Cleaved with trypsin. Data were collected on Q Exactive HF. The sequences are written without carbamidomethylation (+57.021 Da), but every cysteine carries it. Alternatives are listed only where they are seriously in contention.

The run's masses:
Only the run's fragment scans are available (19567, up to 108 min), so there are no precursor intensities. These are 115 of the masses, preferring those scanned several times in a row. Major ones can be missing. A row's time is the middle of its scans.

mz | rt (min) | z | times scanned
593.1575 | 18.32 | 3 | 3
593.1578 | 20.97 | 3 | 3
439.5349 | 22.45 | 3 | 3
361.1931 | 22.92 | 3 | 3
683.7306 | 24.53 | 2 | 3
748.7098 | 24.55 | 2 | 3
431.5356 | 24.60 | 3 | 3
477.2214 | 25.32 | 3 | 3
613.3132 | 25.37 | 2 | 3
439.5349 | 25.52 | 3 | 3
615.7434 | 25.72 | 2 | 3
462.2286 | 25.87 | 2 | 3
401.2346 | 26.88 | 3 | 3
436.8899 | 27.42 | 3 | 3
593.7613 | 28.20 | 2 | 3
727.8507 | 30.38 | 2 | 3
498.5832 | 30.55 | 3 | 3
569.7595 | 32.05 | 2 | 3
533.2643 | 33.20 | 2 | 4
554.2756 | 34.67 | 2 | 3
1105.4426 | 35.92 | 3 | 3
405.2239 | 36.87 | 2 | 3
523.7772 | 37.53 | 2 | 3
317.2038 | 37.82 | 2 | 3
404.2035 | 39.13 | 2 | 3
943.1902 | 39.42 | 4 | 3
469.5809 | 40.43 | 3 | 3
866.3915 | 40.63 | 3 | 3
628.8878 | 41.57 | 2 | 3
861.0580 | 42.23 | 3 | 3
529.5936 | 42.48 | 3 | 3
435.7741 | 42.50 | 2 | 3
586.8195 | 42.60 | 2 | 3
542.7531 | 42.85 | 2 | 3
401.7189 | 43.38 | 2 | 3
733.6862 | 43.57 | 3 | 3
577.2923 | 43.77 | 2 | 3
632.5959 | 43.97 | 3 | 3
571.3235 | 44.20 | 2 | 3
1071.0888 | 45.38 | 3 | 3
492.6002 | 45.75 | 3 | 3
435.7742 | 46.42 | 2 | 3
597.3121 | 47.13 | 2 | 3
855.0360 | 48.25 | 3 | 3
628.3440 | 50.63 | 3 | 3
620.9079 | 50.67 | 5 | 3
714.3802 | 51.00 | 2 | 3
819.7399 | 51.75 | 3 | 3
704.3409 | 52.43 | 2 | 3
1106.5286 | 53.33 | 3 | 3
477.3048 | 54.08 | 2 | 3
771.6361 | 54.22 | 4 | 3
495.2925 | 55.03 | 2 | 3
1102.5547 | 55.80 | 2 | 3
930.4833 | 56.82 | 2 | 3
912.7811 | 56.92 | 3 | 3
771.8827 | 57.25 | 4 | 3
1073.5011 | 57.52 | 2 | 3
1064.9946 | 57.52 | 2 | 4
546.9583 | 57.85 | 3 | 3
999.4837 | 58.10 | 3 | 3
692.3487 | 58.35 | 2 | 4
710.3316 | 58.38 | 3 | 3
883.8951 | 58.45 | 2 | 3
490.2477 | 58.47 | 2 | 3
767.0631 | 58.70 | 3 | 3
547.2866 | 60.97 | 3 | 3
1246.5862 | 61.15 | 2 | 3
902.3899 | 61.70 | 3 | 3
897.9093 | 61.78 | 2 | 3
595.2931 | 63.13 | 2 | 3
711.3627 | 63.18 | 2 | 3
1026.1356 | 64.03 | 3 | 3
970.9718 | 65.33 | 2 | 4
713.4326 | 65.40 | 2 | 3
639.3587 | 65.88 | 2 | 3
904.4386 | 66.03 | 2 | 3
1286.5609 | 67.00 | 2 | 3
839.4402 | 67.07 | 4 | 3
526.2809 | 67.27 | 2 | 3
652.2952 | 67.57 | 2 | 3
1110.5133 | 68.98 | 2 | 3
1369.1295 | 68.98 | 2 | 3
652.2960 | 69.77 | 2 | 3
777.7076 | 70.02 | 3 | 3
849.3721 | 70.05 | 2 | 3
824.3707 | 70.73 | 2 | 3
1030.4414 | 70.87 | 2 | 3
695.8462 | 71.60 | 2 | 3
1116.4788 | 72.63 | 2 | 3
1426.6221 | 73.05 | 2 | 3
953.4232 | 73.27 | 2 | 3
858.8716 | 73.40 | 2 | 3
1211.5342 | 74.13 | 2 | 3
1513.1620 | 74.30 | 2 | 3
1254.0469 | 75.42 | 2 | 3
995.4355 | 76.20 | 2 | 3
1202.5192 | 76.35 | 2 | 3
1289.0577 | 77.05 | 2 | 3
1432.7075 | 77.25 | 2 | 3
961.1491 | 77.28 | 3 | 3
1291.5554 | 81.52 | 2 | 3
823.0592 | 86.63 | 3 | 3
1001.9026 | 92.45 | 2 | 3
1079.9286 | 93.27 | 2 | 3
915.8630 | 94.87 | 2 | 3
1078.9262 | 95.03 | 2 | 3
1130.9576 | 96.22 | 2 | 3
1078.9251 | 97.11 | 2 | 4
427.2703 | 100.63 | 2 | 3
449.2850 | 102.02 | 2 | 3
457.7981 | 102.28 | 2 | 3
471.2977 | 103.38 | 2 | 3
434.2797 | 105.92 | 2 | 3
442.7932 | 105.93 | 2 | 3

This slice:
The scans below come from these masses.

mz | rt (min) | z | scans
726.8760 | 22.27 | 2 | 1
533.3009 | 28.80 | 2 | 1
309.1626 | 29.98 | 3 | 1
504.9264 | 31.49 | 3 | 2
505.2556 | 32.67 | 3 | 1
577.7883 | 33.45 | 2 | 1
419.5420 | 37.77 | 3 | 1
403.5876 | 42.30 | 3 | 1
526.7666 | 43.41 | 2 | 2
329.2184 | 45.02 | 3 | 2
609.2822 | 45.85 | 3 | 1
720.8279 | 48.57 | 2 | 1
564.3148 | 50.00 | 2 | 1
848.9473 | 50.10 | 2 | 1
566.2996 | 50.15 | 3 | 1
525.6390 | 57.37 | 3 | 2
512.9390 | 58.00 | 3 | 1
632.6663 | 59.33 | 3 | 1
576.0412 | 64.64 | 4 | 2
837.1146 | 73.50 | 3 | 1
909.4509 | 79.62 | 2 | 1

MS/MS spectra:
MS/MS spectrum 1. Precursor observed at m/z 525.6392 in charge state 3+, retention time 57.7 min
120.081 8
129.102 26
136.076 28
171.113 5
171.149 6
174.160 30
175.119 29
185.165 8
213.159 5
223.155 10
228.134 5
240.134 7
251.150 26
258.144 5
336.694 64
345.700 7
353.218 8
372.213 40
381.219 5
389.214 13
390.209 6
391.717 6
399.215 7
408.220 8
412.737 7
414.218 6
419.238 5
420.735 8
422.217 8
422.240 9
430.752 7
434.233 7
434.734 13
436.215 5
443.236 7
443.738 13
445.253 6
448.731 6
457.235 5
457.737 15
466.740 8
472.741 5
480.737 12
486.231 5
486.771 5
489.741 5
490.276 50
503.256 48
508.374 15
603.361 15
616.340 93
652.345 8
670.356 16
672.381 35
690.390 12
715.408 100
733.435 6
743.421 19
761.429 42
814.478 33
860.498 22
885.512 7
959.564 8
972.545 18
Peaks accounted for: 175.119 [y1 +R], 389.214 [y3 +VD], 503.256 [y4 +N], 616.340 [y5 +I], 715.408 [y6 +V], 814.478 [y7 +V], 885.512 [y8 +A], 972.545 [y9 +S], 486.771 [y9^2], 251.150 [b2 +HL], 419.238 [b4 +PA], 490.276 [b5 +A], 603.361 [b6 +I], 690.390 [b7 +S], 345.700 [b7^2], 761.429 [b8 +A], 381.219 [b8^2], 860.498 [b9 +V], 430.752 [b9^2], 959.564 [b10 +V], 486.231 [y4-NH3], 672.381 [b7-H2O], 336.694 [b7-H2O^2], 743.421 [b8-H2O], 372.213 [b8-H2O^2], 223.155 [a2], 733.435 [a8], 171.113 [int. AV], 185.165 [int. VI-CO], 213.159 [int. VI], 228.134 [int. IN], 240.134 [int. PAA], 258.144 [int. SAV], 353.218 [int. LPAA]
Proposed sequence: HLPAAISAVVINVDR [99%]

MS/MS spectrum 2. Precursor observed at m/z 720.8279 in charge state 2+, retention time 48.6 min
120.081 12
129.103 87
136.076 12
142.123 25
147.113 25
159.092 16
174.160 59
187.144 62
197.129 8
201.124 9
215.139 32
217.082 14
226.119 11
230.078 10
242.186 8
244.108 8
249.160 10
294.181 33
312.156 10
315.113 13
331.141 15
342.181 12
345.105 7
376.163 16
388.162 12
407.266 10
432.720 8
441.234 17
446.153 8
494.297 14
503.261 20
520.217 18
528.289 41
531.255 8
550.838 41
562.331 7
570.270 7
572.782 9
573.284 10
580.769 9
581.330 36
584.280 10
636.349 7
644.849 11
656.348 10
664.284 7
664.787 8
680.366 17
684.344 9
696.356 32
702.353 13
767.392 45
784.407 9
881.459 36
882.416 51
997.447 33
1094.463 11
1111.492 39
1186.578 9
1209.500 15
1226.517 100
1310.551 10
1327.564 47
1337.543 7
Peaks accounted for: 147.113 [y1 +K], 294.181 [y2 +F], 407.266 [y3 +L], 494.297 [y4 +S], 581.330 [y5 +S], 696.356 [y6 +D], 767.392 [y7 +A], 882.416 [y8 +D], 997.447 [y9 +D], 1111.492 [y10 +N], 1226.517 [y11 +D], 1327.564 [y12 +T], 664.284 [y12^2], 215.139 [b2 +IT], 129.103 [y1-H2O], 1094.463 [y10-NH3], 1209.500 [y11-NH3], 197.129 [b2-H2O], 312.156 [b3-H2O], 187.144 [a2], 201.124 [int. SL], 217.082 [int. TD], 230.078 [int. DN], 345.105 [int. DND], 446.153 [int. TDND], 120.081 [imm F], 664.787 [y12^2 13C]
Proposed sequence: ITDNDDADSSLFK [99%]

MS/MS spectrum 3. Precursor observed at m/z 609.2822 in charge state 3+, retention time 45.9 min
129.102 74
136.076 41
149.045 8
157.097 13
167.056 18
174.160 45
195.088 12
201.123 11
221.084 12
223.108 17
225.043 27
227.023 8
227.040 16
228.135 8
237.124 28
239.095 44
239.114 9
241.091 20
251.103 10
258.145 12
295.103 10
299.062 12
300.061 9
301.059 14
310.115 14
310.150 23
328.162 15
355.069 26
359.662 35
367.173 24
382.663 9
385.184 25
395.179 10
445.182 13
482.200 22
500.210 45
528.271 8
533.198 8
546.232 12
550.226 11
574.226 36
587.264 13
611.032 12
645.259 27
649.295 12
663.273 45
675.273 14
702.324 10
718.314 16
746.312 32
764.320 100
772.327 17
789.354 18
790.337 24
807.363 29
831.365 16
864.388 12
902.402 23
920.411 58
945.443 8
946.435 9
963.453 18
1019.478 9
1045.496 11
Peaks accounted for: 328.162 [y3 +HTA], 385.184 [y4 +G], 500.210 [y5 +D], 663.273 [y6 +Y], 764.320 [y7 +T], 382.663 [y7^2], 920.411 [y9 +GV], 1019.478 [y10 +V], 251.103 [b2 +YS], 550.226 [b5 +QGN], 649.295 [b6 +V], 807.363 [b8 +SA], 963.453 [b10 +VG], 310.150 [y3-H2O], 367.173 [y4-H2O], 482.200 [y5-H2O], 645.259 [y6-H2O], 746.312 [y7-H2O], 902.402 [y9-H2O], 533.198 [b5-NH3], 718.314 [b7-H2O], 789.354 [b8-H2O], 790.337 [b8-NH3], 945.443 [b10-H2O], 946.435 [b10-NH3], 1045.496 [b11-NH3], 223.108 [a2], 129.102 [int. VG-CO], 157.097 [int. VG], 195.088 [int. GH], 201.123 [int. VT], 228.135 [int. AVG], 239.114 [int. HT], 258.145 [int. VSA], 310.115 [int. DGH], 136.076 [imm Y]
Proposed sequence: YSQGNVSAVGVTYDGHTA [99%]

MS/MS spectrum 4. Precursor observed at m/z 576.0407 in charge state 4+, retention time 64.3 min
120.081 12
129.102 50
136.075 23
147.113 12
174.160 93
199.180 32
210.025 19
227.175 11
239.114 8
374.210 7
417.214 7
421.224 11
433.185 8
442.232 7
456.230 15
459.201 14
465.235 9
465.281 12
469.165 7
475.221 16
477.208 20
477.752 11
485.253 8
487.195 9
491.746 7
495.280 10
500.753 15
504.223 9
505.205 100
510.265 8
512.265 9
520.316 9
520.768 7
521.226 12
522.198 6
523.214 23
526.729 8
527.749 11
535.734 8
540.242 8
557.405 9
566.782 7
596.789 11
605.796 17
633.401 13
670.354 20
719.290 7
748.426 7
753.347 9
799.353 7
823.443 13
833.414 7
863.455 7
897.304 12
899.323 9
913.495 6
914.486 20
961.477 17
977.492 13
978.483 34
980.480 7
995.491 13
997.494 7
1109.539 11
Peaks accounted for: 147.113 [y1 +K], 520.316 [y4 +M[Oxidation]LI], 633.401 [y5 +I], 748.426 [y6 +D], 863.455 [y7 +N[Deamidated]], 978.483 [y8 +D], 227.175 [b2 +II], 465.281 [b4 +TH], 823.443 [b7 +PNF], 995.491 [b9 +N[Deamidated]G], 1109.539 [b10 +N], 605.796 [b11^2 +T], 129.102 [y1-H2O], 914.486 [y8-CH4SO], 596.789 [b11-H2O^2], 199.180 [a2], 374.210 [int. IM[Oxidation]L], 120.081 [imm F]
Proposed sequence: IITHPNFN[Deamidated]GNTLDN[Deamidated]DIM[Oxidation]LIK [90%]

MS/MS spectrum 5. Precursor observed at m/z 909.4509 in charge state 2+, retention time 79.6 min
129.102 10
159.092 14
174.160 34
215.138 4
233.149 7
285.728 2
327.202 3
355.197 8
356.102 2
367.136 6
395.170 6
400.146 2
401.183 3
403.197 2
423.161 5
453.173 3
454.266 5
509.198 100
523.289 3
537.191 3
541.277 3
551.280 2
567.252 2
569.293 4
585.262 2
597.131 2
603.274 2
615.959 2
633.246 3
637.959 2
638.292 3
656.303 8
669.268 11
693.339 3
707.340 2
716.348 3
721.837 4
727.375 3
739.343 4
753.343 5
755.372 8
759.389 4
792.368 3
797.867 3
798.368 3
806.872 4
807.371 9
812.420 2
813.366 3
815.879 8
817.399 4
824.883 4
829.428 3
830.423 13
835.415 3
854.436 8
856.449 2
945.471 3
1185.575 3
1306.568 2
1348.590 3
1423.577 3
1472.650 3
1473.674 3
Peaks accounted for: 233.149 [y2 +LT], 835.415 [y10], 401.183 [b3 +VDW], 585.262 [b5 +PS], 656.303 [b6 +A], 755.372 [b7 +V], 854.436 [b8 +V], 1472.650 [b16], 215.138 [y2-H2O], 817.399 [y10-H2O], 567.252 [b5-H2O], 638.292 [b6-H2O], 727.375 [a7], 159.092 [imm W]
Proposed sequence: VDWPSAVVEGGSSGSGLLT [90%]

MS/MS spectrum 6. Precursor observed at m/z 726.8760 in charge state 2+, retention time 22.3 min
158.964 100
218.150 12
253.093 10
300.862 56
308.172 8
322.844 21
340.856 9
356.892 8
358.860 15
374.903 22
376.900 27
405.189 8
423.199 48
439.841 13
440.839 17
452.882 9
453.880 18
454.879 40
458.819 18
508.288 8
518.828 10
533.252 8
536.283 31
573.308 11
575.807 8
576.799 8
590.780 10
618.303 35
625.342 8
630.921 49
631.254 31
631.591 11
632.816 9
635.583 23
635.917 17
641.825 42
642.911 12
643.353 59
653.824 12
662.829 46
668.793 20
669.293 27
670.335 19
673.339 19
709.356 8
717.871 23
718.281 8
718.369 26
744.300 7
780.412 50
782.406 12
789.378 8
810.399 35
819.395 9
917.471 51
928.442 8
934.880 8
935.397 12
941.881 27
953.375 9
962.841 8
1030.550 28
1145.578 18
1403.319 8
Peaks accounted for: 218.150 [y2 +AK], 643.353 [y6], 780.412 [y7 +H], 917.471 [y8 +H], 1030.550 [y9 +I], 1145.578 [y10 +D], 641.825 [y11^2 +H], 670.335 [y12^2 +G], 308.172 [b3 +LGH], 423.199 [b4 +D], 536.283 [b5 +I], 673.339 [b6 +H], 810.399 [b7 +H], 618.303 [b11^2], 653.824 [b12^2 +A], 625.342 [y6-H2O], 632.816 [y11-H2O^2], 405.189 [b4-H2O], 508.288 [a5], 782.406 [a7], 717.871 [precursor-H2O^2], 718.369 [precursor-NH3^2]
Proposed sequence: LGHDIHHPRGDAK [99%]

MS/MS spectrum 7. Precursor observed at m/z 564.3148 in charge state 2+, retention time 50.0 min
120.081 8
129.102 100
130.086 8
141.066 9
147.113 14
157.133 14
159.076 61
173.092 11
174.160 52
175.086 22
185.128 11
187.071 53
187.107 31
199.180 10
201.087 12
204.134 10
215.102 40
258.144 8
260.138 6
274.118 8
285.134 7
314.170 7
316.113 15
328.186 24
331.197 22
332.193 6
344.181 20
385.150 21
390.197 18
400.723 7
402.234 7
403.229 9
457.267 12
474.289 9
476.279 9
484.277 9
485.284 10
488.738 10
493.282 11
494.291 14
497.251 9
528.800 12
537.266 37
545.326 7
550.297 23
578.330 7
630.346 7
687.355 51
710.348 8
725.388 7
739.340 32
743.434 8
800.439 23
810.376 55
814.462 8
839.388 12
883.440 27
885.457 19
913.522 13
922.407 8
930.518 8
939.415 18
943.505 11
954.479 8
Peaks accounted for: 147.113 [y1 +K], 204.134 [y2 +G], 332.193 [y4 +GA], 403.229 [y5 +A], 550.297 [y6 +F], 687.355 [y7 +H], 344.181 [y7^2], 800.439 [y8 +L], 400.723 [y8^2], 913.522 [y9 +L], 457.267 [y9^2], 215.102 [b2 +DV], 328.186 [b3 +L], 578.330 [b5 +LH], 129.102 [y1-H2O], 130.086 [y1-NH3], 258.144 [y3-NH3], 187.107 [a2], 120.081 [imm F]
Proposed sequence: DVLLHFAGAGK [99%]

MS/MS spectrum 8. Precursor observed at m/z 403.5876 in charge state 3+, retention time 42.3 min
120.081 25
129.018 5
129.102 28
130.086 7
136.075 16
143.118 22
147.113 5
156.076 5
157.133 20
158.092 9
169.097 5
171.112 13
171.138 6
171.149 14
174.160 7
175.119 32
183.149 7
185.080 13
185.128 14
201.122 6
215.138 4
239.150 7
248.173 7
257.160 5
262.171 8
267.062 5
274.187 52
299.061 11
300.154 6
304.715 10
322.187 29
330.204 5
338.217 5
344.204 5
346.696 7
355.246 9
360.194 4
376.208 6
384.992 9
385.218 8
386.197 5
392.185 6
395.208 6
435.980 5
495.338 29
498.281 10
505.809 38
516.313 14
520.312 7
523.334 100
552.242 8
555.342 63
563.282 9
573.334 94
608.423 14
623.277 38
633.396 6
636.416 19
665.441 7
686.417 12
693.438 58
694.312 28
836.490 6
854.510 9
Peaks accounted for: 175.119 [y1 +R], 274.187 [y2 +V], 516.313 [y4 +IE], 573.334 [y5 +G], 686.417 [y6 +L], 854.510 [y8 +PA], 505.809 [y9^2 +R], 555.342 [y10^2 +V], 355.246 [b3 +VVR], 523.334 [b5 +PA], 262.171 [b5^2], 636.416 [b6 +L], 693.438 [b7 +G], 158.092 [y1-NH3], 257.160 [y2-NH3], 385.218 [y3-H2O], 836.490 [y8-H2O], 338.217 [b3-NH3], 171.149 [a2], 495.338 [a5], 608.423 [a6], 665.441 [a7], 143.118 [int. LG-CO], 157.133 [int. AL-CO], 169.097 [int. PA], 171.112 [int. LG], 185.128 [int. AL], 300.154 [int. GIE]
Proposed sequence: VVRPALGIEVR [99%]

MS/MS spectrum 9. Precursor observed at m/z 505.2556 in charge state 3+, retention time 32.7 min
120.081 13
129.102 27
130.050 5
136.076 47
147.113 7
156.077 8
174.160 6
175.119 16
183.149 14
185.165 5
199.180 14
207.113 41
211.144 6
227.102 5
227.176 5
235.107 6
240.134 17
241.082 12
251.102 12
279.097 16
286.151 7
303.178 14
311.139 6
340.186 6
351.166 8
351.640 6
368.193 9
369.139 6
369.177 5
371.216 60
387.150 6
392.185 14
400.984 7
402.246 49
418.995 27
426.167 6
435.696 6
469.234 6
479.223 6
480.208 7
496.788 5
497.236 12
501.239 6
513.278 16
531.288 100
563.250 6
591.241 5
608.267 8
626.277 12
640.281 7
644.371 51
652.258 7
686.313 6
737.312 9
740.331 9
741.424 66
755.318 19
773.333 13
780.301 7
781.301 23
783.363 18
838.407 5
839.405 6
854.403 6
Peaks accounted for: 175.119 [y1 +R], 303.178 [y2 +Q], 402.246 [y3 +V], 531.288 [y4 +E], 644.371 [y5 +L], 741.424 [y6 +P], 371.216 [y6^2], 773.333 [b6], 435.696 [b7^2 +P], 286.151 [y2-NH3], 513.278 [y4-H2O], 240.134 [b2-H2O], 368.193 [b3-H2O], 369.177 [b3-NH3], 497.236 [b4-H2O], 626.277 [b5-H2O], 755.318 [b6-H2O], 183.149 [int. PL-CO], 211.144 [int. PL], 227.102 [int. EP], 340.186 [int. EPL], 369.139 [int. QEE-H2O], 387.150 [int. QEE]
Proposed sequence: Q[Deamidated]KQEEEPLEVQR [75%]; QKQ[Deamidated]EEEPLEVQR [25%]
The doubt is over which residue is modified.

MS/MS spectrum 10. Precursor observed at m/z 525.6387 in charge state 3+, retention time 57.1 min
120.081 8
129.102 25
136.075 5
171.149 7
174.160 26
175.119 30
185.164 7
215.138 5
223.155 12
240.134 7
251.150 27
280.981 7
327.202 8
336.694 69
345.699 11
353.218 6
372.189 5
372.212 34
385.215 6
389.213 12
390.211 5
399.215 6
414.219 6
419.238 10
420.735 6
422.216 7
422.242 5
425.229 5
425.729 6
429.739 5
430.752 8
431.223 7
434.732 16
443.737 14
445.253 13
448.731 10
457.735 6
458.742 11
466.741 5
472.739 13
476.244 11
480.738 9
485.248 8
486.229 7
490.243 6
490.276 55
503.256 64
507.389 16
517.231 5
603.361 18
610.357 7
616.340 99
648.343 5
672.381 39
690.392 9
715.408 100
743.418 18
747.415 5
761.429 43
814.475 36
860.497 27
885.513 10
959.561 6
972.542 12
The same precursor as scan 1. The peaks in common include that scan's y1, y3, y4, y5, y6, y7, y8 and y9.
Peaks accounted for: 175.119 [y1 +R], 389.213 [y3 +VD], 503.256 [y4 +N], 616.340 [y5 +I], 715.408 [y6 +V], 814.475 [y7 +V], 885.513 [y8 +A], 972.542 [y9 +S], 251.150 [b2 +HL], 419.238 [b4 +PA], 490.276 [b5 +A], 603.361 [b6 +I], 690.392 [b7 +S], 345.699 [b7^2], 761.429 [b8 +A], 860.497 [b9 +V], 430.752 [b9^2], 959.561 [b10 +V], 372.189 [y3-NH3], 485.248 [y4-H2O], 486.229 [y4-NH3], 672.381 [b7-H2O], 336.694 [b7-H2O^2], 743.418 [b8-H2O], 372.212 [b8-H2O^2], 223.155 [a2], 240.134 [int. PAA], 327.202 [int. VIN], 353.218 [int. LPAA]
Proposed sequence: HLPAAISAVVINVDR [99%]

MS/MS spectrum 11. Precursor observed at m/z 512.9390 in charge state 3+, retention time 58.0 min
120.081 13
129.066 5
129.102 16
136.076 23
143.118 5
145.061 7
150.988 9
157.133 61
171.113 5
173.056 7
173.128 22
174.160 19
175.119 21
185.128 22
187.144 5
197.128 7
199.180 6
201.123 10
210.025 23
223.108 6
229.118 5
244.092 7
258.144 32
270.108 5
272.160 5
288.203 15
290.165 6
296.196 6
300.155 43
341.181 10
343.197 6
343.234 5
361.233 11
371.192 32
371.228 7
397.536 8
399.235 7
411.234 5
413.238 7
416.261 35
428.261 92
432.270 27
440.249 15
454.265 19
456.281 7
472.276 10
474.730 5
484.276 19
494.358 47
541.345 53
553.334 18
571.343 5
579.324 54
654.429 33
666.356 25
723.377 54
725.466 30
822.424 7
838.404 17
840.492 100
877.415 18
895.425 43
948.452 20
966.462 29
Peaks accounted for: 175.119 [y1 +R], 288.203 [y2 +L], 416.261 [y3 +Q], 579.324 [y4 +Y], 290.165 [y4^2], 666.356 [y5 +S], 723.377 [y6 +G], 838.404 [y7 +D], 895.425 [y8 +G], 966.462 [y9 +A], 145.061 [b2 +SG], 258.144 [b3 +L], 371.228 [b4 +L], 472.276 [b5 +T], 571.343 [b6 +V], 399.235 [y3-NH3], 877.415 [y8-H2O], 948.452 [y9-H2O], 474.730 [y9-H2O^2], 454.265 [b5-H2O], 553.334 [b6-H2O], 343.234 [a4], 244.092 [int. AGD], 272.160 [int. TVA], 136.076 [imm Y]
Proposed sequence: SGLLTVAGDGSYQLR [99%]

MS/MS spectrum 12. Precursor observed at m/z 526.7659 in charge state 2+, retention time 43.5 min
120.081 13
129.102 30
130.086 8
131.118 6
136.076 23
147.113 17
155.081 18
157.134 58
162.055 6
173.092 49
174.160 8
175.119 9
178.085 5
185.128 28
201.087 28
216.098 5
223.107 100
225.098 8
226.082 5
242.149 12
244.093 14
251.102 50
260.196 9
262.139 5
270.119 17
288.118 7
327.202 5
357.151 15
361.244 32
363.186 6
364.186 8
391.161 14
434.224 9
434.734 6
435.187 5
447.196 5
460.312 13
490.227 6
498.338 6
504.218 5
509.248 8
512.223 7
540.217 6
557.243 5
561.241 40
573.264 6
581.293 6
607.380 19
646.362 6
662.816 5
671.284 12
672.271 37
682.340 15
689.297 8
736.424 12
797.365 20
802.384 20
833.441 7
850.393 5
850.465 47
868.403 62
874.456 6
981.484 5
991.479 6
Peaks accounted for: 147.113 [y1 +K], 262.139 [y2 +D], 363.186 [y3 +T], 434.224 [y4 +A], 581.293 [y5 +F], 682.340 [y6 +T], 797.365 [y7 +D], 868.403 [y8 +A], 981.484 [y9 +L], 185.128 [b2 +AL], 129.102 [y1-H2O], 130.086 [y1-NH3], 850.393 [y8-H2O], 157.134 [a2], 288.118 [int. ADT], 435.187 [int. ADTF], 120.081 [imm F]
Proposed sequence: ALADTFATDK [99%]

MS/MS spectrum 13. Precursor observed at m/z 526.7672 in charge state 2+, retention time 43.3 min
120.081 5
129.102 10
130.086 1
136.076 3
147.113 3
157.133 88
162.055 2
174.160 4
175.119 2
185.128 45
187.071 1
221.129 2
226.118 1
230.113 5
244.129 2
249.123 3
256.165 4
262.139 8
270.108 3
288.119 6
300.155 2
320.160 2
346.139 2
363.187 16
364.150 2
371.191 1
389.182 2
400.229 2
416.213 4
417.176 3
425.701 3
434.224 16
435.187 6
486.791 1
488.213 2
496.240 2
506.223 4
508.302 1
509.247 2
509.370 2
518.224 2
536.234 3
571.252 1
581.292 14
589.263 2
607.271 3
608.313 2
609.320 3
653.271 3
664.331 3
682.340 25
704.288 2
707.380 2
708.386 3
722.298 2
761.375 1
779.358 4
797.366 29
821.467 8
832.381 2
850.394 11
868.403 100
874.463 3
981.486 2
Same precursor as scan 12 and at about the same time. Shared peaks include that scan's y2, y3, y4, y5, y6, y7, y8 and y9.
Peaks accounted for: 147.113 [y1 +K], 262.139 [y2 +D], 363.187 [y3 +T], 434.224 [y4 +A], 581.292 [y5 +F], 682.340 [y6 +T], 797.366 [y7 +D], 868.403 [y8 +A], 981.486 [y9 +L], 185.128 [b2 +AL], 256.165 [b3 +A], 371.191 [b4 +D], 129.102 [y1-H2O], 130.086 [y1-NH3], 244.129 [y2-H2O], 416.213 [y4-H2O], 664.331 [y6-H2O], 779.358 [y7-H2O], 850.394 [y8-H2O], 425.701 [y8-H2O^2], 157.133 [a2], 187.071 [int. AD], 221.129 [int. TF-CO], 249.123 [int. TF], 270.108 [int. ADT-H2O], 288.119 [int. ADT], 300.155 [int. LAD], 320.160 [int. TFA], 346.139 [int. DTF-H2O], 364.150 [int. DTF], 435.187 [int. ADTF], 120.081 [imm F]
Proposed sequence: ALADTFATDK [99%]

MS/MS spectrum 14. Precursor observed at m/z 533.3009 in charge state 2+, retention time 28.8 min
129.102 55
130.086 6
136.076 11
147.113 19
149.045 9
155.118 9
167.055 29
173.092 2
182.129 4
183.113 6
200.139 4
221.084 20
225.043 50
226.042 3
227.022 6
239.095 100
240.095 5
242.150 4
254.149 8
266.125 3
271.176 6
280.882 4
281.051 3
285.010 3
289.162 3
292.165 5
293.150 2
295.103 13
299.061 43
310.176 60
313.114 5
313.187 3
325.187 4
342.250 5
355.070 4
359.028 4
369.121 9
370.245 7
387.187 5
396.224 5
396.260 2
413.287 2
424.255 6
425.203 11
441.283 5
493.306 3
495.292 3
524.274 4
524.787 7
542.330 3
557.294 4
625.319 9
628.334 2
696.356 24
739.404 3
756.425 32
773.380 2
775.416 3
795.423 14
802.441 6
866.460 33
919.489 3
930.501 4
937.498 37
Peaks accounted for: 147.113 [y1 +K], 310.176 [y2 +Y], 425.203 [y3 +D], 524.274 [y4 +V], 625.319 [y5 +T], 696.356 [y6 +A], 795.423 [y7 +V], 866.460 [y8 +A], 937.498 [y9 +A], 200.139 [b2 +KA], 271.176 [b3 +A], 370.245 [b4 +V], 441.283 [b5 +A], 542.330 [b6 +T], 756.425 [b8 +VD], 919.489 [b9 +Y], 129.102 [y1-H2O], 130.086 [y1-NH3], 292.165 [y2-H2O], 293.150 [y2-NH3], 182.129 [b2-H2O], 183.113 [b2-NH3], 254.149 [b3-NH3], 424.255 [b5-NH3], 739.404 [b8-NH3], 342.250 [a4], 413.287 [a5], 524.787 [precursor-NH3^2], 173.092 [int. AT], 242.150 [int. AAV], 313.187 [int. AAVA], 387.187 [int. ATVD], 136.076 [imm Y]
Proposed sequence: KAAVATVDYK [99%]

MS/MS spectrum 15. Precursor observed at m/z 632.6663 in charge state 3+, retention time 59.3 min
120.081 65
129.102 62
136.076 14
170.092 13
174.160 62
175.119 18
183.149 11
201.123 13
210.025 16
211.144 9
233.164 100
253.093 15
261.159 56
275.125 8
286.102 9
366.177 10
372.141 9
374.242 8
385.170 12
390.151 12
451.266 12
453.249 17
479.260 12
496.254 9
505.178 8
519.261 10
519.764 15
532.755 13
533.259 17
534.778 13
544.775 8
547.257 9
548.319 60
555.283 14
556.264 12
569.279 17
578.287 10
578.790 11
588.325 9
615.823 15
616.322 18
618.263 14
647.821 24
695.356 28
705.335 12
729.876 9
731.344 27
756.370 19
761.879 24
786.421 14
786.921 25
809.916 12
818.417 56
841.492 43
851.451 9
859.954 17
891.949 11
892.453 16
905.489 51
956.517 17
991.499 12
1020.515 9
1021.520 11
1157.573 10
Peaks accounted for: 175.119 [y1 +R], 451.266 [y3 +YL], 548.319 [y4 +P], 695.356 [y5 +M[Oxidation]], 905.489 [y7 +PI], 453.249 [y7^2], 1020.515 [y8 +D], 1157.573 [y9 +H], 647.821 [y10^2 +H], 705.335 [y11^2 +D], 761.879 [y12^2 +L], 818.417 [y13^2 +L], 891.949 [y14^2 +F], 261.159 [b2 +LF], 374.242 [b3 +L], 991.499 [b8], 496.254 [b8^2], 544.775 [b9^2 +P], 841.492 [y7-CH4SO], 956.517 [y8-CH4SO], 615.823 [y10-CH4SO^2], 729.876 [y12-CH4SO^2], 786.421 [y13-CH4SO^2], 859.954 [y14-CH4SO^2], 233.164 [a2], 183.149 [int. PI-CO], 211.144 [int. PI], 253.093 [int. DH], 275.125 [int. HH], 366.177 [int. LDH], 390.151 [int. DHH], 479.260 [int. LLDH], 505.178 [int. DHHD], 120.081 [imm F], 136.076 [imm Y], 616.322 [y10-CH4SO^2 13C], 786.921 [y13-CH4SO^2 13C], 892.453 [y14^2 13C], 1021.520 [y8 13C]
Proposed sequence: LFLLDHHDPIM[Oxidation]PYLR [99%]

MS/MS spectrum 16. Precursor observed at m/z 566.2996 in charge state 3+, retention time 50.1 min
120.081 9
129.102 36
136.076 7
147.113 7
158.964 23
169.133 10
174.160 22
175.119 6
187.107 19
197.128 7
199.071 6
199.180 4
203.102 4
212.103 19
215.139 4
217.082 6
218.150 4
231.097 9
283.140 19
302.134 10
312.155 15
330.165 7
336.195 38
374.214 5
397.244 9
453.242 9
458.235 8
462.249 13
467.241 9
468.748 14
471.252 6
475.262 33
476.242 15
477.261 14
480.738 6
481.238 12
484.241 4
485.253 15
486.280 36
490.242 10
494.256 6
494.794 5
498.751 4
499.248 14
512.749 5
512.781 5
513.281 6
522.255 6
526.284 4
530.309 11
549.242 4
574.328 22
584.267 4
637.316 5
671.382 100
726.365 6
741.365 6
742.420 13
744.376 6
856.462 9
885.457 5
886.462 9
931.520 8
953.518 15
Peaks accounted for: 175.119 [y1 +R], 374.214 [y3 +AQ], 475.262 [y4 +T], 574.328 [y5 +V], 671.382 [y6 +P], 336.195 [y6^2], 742.420 [y7 +A], 856.462 [y8 +N], 953.518 [y9 +P], 477.261 [y9^2], 512.781 [y10^2 +A], 217.082 [b2 +ES], 330.165 [b3 +L], 744.376 [b7], 458.235 [y4-NH3], 468.748 [y9-NH3^2], 199.071 [b2-H2O], 312.155 [b3-H2O], 526.284 [b5-H2O], 726.365 [b7-H2O], 169.133 [int. PV-CO], 197.128 [int. PV], 203.102 [int. TE-CO], 212.103 [int. PN], 215.139 [int. IT], 231.097 [int. TE], 283.140 [int. APN], 302.134 [int. TEA], 513.281 [y10^2 13C]
Proposed sequence: ESLITEAPNAPVTAQR [99%]

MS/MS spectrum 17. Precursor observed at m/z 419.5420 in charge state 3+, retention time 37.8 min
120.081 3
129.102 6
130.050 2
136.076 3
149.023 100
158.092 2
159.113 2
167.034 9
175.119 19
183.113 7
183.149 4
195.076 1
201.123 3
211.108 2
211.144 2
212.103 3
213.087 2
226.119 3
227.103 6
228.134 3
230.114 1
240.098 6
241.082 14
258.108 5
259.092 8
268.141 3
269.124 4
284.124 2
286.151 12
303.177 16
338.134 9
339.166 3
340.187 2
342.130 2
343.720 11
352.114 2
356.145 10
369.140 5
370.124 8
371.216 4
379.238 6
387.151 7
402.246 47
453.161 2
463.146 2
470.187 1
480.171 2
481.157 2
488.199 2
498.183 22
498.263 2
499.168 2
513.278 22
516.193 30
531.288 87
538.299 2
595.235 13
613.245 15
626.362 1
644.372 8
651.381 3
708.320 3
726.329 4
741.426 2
Peaks accounted for: 175.119 [y1 +R], 303.177 [y2 +Q], 402.246 [y3 +V], 531.288 [y4 +E], 644.372 [y5 +L], 741.426 [y6 +P], 371.216 [y6^2], 258.108 [b2 +QE], 387.151 [b3 +E], 516.193 [b4 +E], 613.245 [b5 +P], 726.329 [b6 +L], 158.092 [y1-NH3], 286.151 [y2-NH3], 513.278 [y4-H2O], 626.362 [y5-H2O], 240.098 [b2-H2O], 241.082 [b2-NH3], 369.140 [b3-H2O], 370.124 [b3-NH3], 498.183 [b4-H2O], 499.168 [b4-NH3], 595.235 [b5-H2O], 708.320 [b6-H2O], 230.114 [a2], 488.199 [a4], 183.149 [int. PL-CO], 211.144 [int. PL], 227.103 [int. EP], 228.134 [int. VQ], 259.092 [int. EE], 338.134 [int. EEP-H2O], 340.187 [int. EPL], 356.145 [int. EEP]
Proposed sequence: QEEEPLEVQR [99%]

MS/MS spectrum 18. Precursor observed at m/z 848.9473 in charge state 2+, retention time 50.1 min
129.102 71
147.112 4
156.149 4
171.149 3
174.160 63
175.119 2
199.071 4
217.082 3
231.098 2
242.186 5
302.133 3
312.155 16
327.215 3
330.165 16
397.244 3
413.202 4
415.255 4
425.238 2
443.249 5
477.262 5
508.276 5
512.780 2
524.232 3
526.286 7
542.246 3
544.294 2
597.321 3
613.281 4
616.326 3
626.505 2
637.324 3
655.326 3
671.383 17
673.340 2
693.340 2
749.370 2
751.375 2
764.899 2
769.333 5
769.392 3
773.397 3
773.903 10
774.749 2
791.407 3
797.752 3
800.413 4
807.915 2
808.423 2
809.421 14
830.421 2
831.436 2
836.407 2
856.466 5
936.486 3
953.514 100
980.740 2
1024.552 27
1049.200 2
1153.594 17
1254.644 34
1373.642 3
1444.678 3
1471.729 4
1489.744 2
The same neutral mass as scan 16, in a different charge state and at about the same time. The peaks in common include scan 16's b2, b3, y1, y6, y8, y9, y9^2 and y10^2.
Peaks accounted for: 175.119 [y1 +R], 671.383 [y6], 856.466 [y8 +NA], 953.514 [y9 +P], 477.262 [y9^2], 1024.552 [y10 +A], 512.780 [y10^2], 1153.594 [y11 +E], 1254.644 [y12 +T], 217.082 [b2 +ES], 330.165 [b3 +L], 443.249 [b4 +I], 544.294 [b5 +T], 673.340 [b6 +E], 936.486 [y9-NH3], 199.071 [b2-H2O], 312.155 [b3-H2O], 425.238 [b4-H2O], 526.286 [b5-H2O], 655.326 [b6-H2O], 415.255 [a4], 231.098 [int. TE], 302.133 [int. TEA]
Proposed sequence: ESLITEAPNAPVTAQR [99%]

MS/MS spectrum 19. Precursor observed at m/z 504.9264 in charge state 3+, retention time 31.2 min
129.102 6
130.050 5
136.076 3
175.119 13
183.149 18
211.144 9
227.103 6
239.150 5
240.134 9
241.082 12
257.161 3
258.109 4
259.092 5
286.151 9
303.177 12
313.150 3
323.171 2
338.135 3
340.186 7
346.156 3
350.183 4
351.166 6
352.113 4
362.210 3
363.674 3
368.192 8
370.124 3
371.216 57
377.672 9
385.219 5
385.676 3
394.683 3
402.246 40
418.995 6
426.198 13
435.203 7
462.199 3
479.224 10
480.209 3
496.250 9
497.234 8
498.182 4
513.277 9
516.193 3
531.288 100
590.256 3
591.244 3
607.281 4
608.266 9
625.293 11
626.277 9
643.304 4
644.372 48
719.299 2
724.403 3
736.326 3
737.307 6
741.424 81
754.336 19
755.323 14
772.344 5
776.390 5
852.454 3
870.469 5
Relative to scan 17, the neutral mass is about 256.15 Da heavier. Recurring here: that scan's y1, y2, y3, y4, y5, y6 and y6^2. Shifted by that mass: scan 17's b3 to 643.304 (b5 here), b4 to 772.344 (b6 here).
Peaks accounted for: 175.119 [y1 +R], 303.177 [y2 +Q], 402.246 [y3 +V], 531.288 [y4 +E], 644.372 [y5 +L], 741.424 [y6 +P], 371.216 [y6^2], 870.469 [y7 +E], 257.161 [b2 +QK], 385.219 [b3 +Q], 643.304 [b5 +EE], 772.344 [b6 +E], 435.203 [b7^2 +P], 286.151 [y2-NH3], 513.277 [y4-H2O], 724.403 [y6-NH3], 362.210 [y6-H2O^2], 852.454 [y7-H2O], 239.150 [b2-H2O], 240.134 [b2-NH3], 368.192 [b3-NH3], 496.250 [b4-H2O], 497.234 [b4-NH3], 625.293 [b5-H2O], 626.277 [b5-NH3], 313.150 [b5-H2O^2], 754.336 [b6-H2O], 755.323 [b6-NH3], 377.672 [b6-H2O^2], 426.198 [b7-H2O^2], 183.149 [int. PL-CO], 211.144 [int. PL], 227.103 [int. EP], 241.082 [int. EE-H2O], 258.109 [int. QE], 259.092 [int. EE], 340.186 [int. EPL], 516.193 [int. QEEE]
Proposed sequence: QKQEEEPLEVQR [99%]

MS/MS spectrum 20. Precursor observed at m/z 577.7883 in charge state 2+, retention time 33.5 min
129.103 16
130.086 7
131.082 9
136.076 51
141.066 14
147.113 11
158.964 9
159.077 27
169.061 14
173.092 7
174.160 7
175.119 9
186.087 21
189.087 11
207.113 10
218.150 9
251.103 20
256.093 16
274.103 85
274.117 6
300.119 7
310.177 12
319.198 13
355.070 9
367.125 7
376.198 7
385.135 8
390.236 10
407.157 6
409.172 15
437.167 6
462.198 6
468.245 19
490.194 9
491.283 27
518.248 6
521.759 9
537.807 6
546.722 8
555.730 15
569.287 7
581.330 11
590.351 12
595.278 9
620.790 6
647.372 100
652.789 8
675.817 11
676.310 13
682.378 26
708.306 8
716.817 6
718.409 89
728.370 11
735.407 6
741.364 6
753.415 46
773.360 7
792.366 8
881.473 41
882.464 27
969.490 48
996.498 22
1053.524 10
Peaks accounted for: 147.113 [y1 +K], 218.150 [y2 +A], 319.198 [y3 +T], 390.236 [y4 +A], 491.283 [y5 +T], 590.351 [y6 +V], 647.372 [y7 +G], 718.409 [y8 +A], 881.473 [y9 +Y], 996.498 [y10 +D], 1053.524 [y11 +G], 159.077 [b2 +TG], 274.103 [b3 +D], 437.167 [b4 +Y], 129.103 [y1-H2O], 130.086 [y1-NH3], 141.066 [b2-H2O], 256.093 [b3-H2O], 490.194 [b5-H2O], 131.082 [a2], 409.172 [a4], 173.092 [int. TA], 407.157 [int. GDYA], 136.076 [imm Y]
Proposed sequence: TGDYAGVTATAK [99%]

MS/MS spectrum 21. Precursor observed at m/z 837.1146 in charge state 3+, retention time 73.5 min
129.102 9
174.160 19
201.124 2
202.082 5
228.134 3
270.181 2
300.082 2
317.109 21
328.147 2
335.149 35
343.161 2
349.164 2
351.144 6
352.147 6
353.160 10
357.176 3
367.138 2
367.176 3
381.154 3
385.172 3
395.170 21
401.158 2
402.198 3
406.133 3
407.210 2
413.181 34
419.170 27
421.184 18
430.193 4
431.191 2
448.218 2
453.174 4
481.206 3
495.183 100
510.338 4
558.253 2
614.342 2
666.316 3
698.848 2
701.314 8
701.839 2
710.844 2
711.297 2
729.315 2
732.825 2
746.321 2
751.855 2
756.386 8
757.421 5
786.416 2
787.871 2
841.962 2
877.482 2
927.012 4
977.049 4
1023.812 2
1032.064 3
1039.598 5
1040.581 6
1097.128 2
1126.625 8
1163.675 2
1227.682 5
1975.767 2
Peaks accounted for: 510.338 [y4], 1039.598 [y9], 1126.625 [y10 +S], 1227.682 [y11 +T], 614.342 [y11^2], 841.962 [y15^2], 877.482 [y16^2 +A], 927.012 [y17^2 +V], 1040.581 [y19^2 +QV], 1097.128 [y20^2 +I], 202.082 [b2 +SN], 317.109 [b3 +D], 430.193 [b4 +I], 558.253 [b5 +Q], 756.386 [b7 +VV], 129.102 [y1-H2O], 1163.675 [y11-CH4SO], 1032.064 [y19-NH3^2], 300.082 [b3-NH3], 402.198 [a4]
Proposed sequence: SNDIQVVAINDLTSPTM[Oxidation]LAHLLK [99%]

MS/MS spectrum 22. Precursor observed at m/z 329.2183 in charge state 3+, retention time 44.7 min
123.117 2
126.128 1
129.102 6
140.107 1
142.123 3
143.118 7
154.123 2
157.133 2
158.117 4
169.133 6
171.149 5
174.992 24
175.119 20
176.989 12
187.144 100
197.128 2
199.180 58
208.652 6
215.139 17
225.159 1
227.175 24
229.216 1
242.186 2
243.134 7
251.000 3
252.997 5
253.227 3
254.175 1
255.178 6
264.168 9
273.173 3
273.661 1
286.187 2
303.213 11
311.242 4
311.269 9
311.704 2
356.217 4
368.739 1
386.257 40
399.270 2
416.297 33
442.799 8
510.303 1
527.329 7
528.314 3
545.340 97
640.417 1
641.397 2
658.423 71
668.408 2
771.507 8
Peaks accounted for: 175.119 [y1 +R], 303.213 [y2 +K], 416.297 [y3 +L], 208.652 [y3^2], 545.340 [y4 +E], 273.173 [y4^2], 658.423 [y5 +L], 771.507 [y6 +L], 386.257 [y6^2], 442.799 [y7^2 +L], 215.139 [b2 +TL], 286.187 [y2-NH3], 399.270 [y3-NH3], 527.329 [y4-H2O], 528.314 [y4-NH3], 264.168 [y4-H2O^2], 640.417 [y5-H2O], 641.397 [y5-NH3], 197.128 [b2-H2O], 187.144 [a2], 199.180 [int. LL-CO], 227.175 [int. LL], 242.186 [int. LK], 243.134 [int. LE], 356.217 [int. LLE]
Proposed sequence: TLLLELKR [99%]

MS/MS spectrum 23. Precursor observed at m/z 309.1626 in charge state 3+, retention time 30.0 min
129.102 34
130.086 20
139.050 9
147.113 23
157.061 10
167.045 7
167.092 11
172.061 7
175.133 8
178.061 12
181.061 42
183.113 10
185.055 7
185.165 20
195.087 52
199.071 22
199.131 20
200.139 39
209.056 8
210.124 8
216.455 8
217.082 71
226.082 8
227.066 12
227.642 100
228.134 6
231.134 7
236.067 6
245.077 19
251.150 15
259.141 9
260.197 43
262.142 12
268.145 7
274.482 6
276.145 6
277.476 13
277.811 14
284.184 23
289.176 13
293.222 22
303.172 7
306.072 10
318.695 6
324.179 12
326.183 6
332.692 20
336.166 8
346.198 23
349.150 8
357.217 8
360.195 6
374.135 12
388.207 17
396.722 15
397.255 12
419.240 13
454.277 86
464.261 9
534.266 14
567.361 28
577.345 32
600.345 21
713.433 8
Peaks accounted for: 147.113 [y1 +K], 260.197 [y2 +L], 397.255 [y3 +H], 199.131 [y3^2], 454.277 [y4 +G], 227.642 [y4^2], 567.361 [y5 +L], 284.184 [y5^2], 245.077 [b2 +DE], 129.102 [y1-H2O], 130.086 [y1-NH3], 332.692 [y6-NH3^2], 396.722 [y7-H2O^2], 227.066 [b2-H2O], 217.082 [a2], 167.092 [int. GH-CO], 195.087 [int. GH], 200.139 [int. NL-CO], 228.134 [int. NL], 251.150 [int. HL]
Proposed sequence: DENLGHLK [99%]

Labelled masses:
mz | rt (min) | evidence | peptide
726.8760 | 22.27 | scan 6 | LGHDIHHPRGDAK
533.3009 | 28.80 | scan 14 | KAAVATVDYK
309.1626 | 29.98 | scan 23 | DENLGHLK
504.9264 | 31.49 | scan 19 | QKQEEEPLEVQR
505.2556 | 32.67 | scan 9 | Q[Deamidated]KQEEEPLEVQR (site uncertain)
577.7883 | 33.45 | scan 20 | TGDYAGVTATAK
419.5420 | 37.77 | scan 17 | QEEEPLEVQR
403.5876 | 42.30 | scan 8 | VVRPALGIEVR
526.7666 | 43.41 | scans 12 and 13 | ALADTFATDK
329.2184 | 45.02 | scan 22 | TLLLELKR
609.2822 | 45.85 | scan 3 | YSQGNVSAVGVTYDGHTA
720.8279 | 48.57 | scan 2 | ITDNDDADSSLFK
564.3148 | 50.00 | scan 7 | DVLLHFAGAGK
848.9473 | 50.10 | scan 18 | ESLITEAPNAPVTAQR
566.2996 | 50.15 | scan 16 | ESLITEAPNAPVTAQR
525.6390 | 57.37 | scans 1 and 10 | HLPAAISAVVINVDR
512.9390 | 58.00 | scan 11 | SGLLTVAGDGSYQLR
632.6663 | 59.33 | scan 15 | LFLLDHHDPIM[Oxidation]PYLR
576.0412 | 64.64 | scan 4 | IITHPNFN[Deamidated]GNTLDN[Deamidated]DIM[Oxidation]LIK
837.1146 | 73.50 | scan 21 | SNDIQVVAINDLTSPTM[Oxidation]LAHLLK
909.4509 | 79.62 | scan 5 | VDWPSAVVEGGSSGSGLLT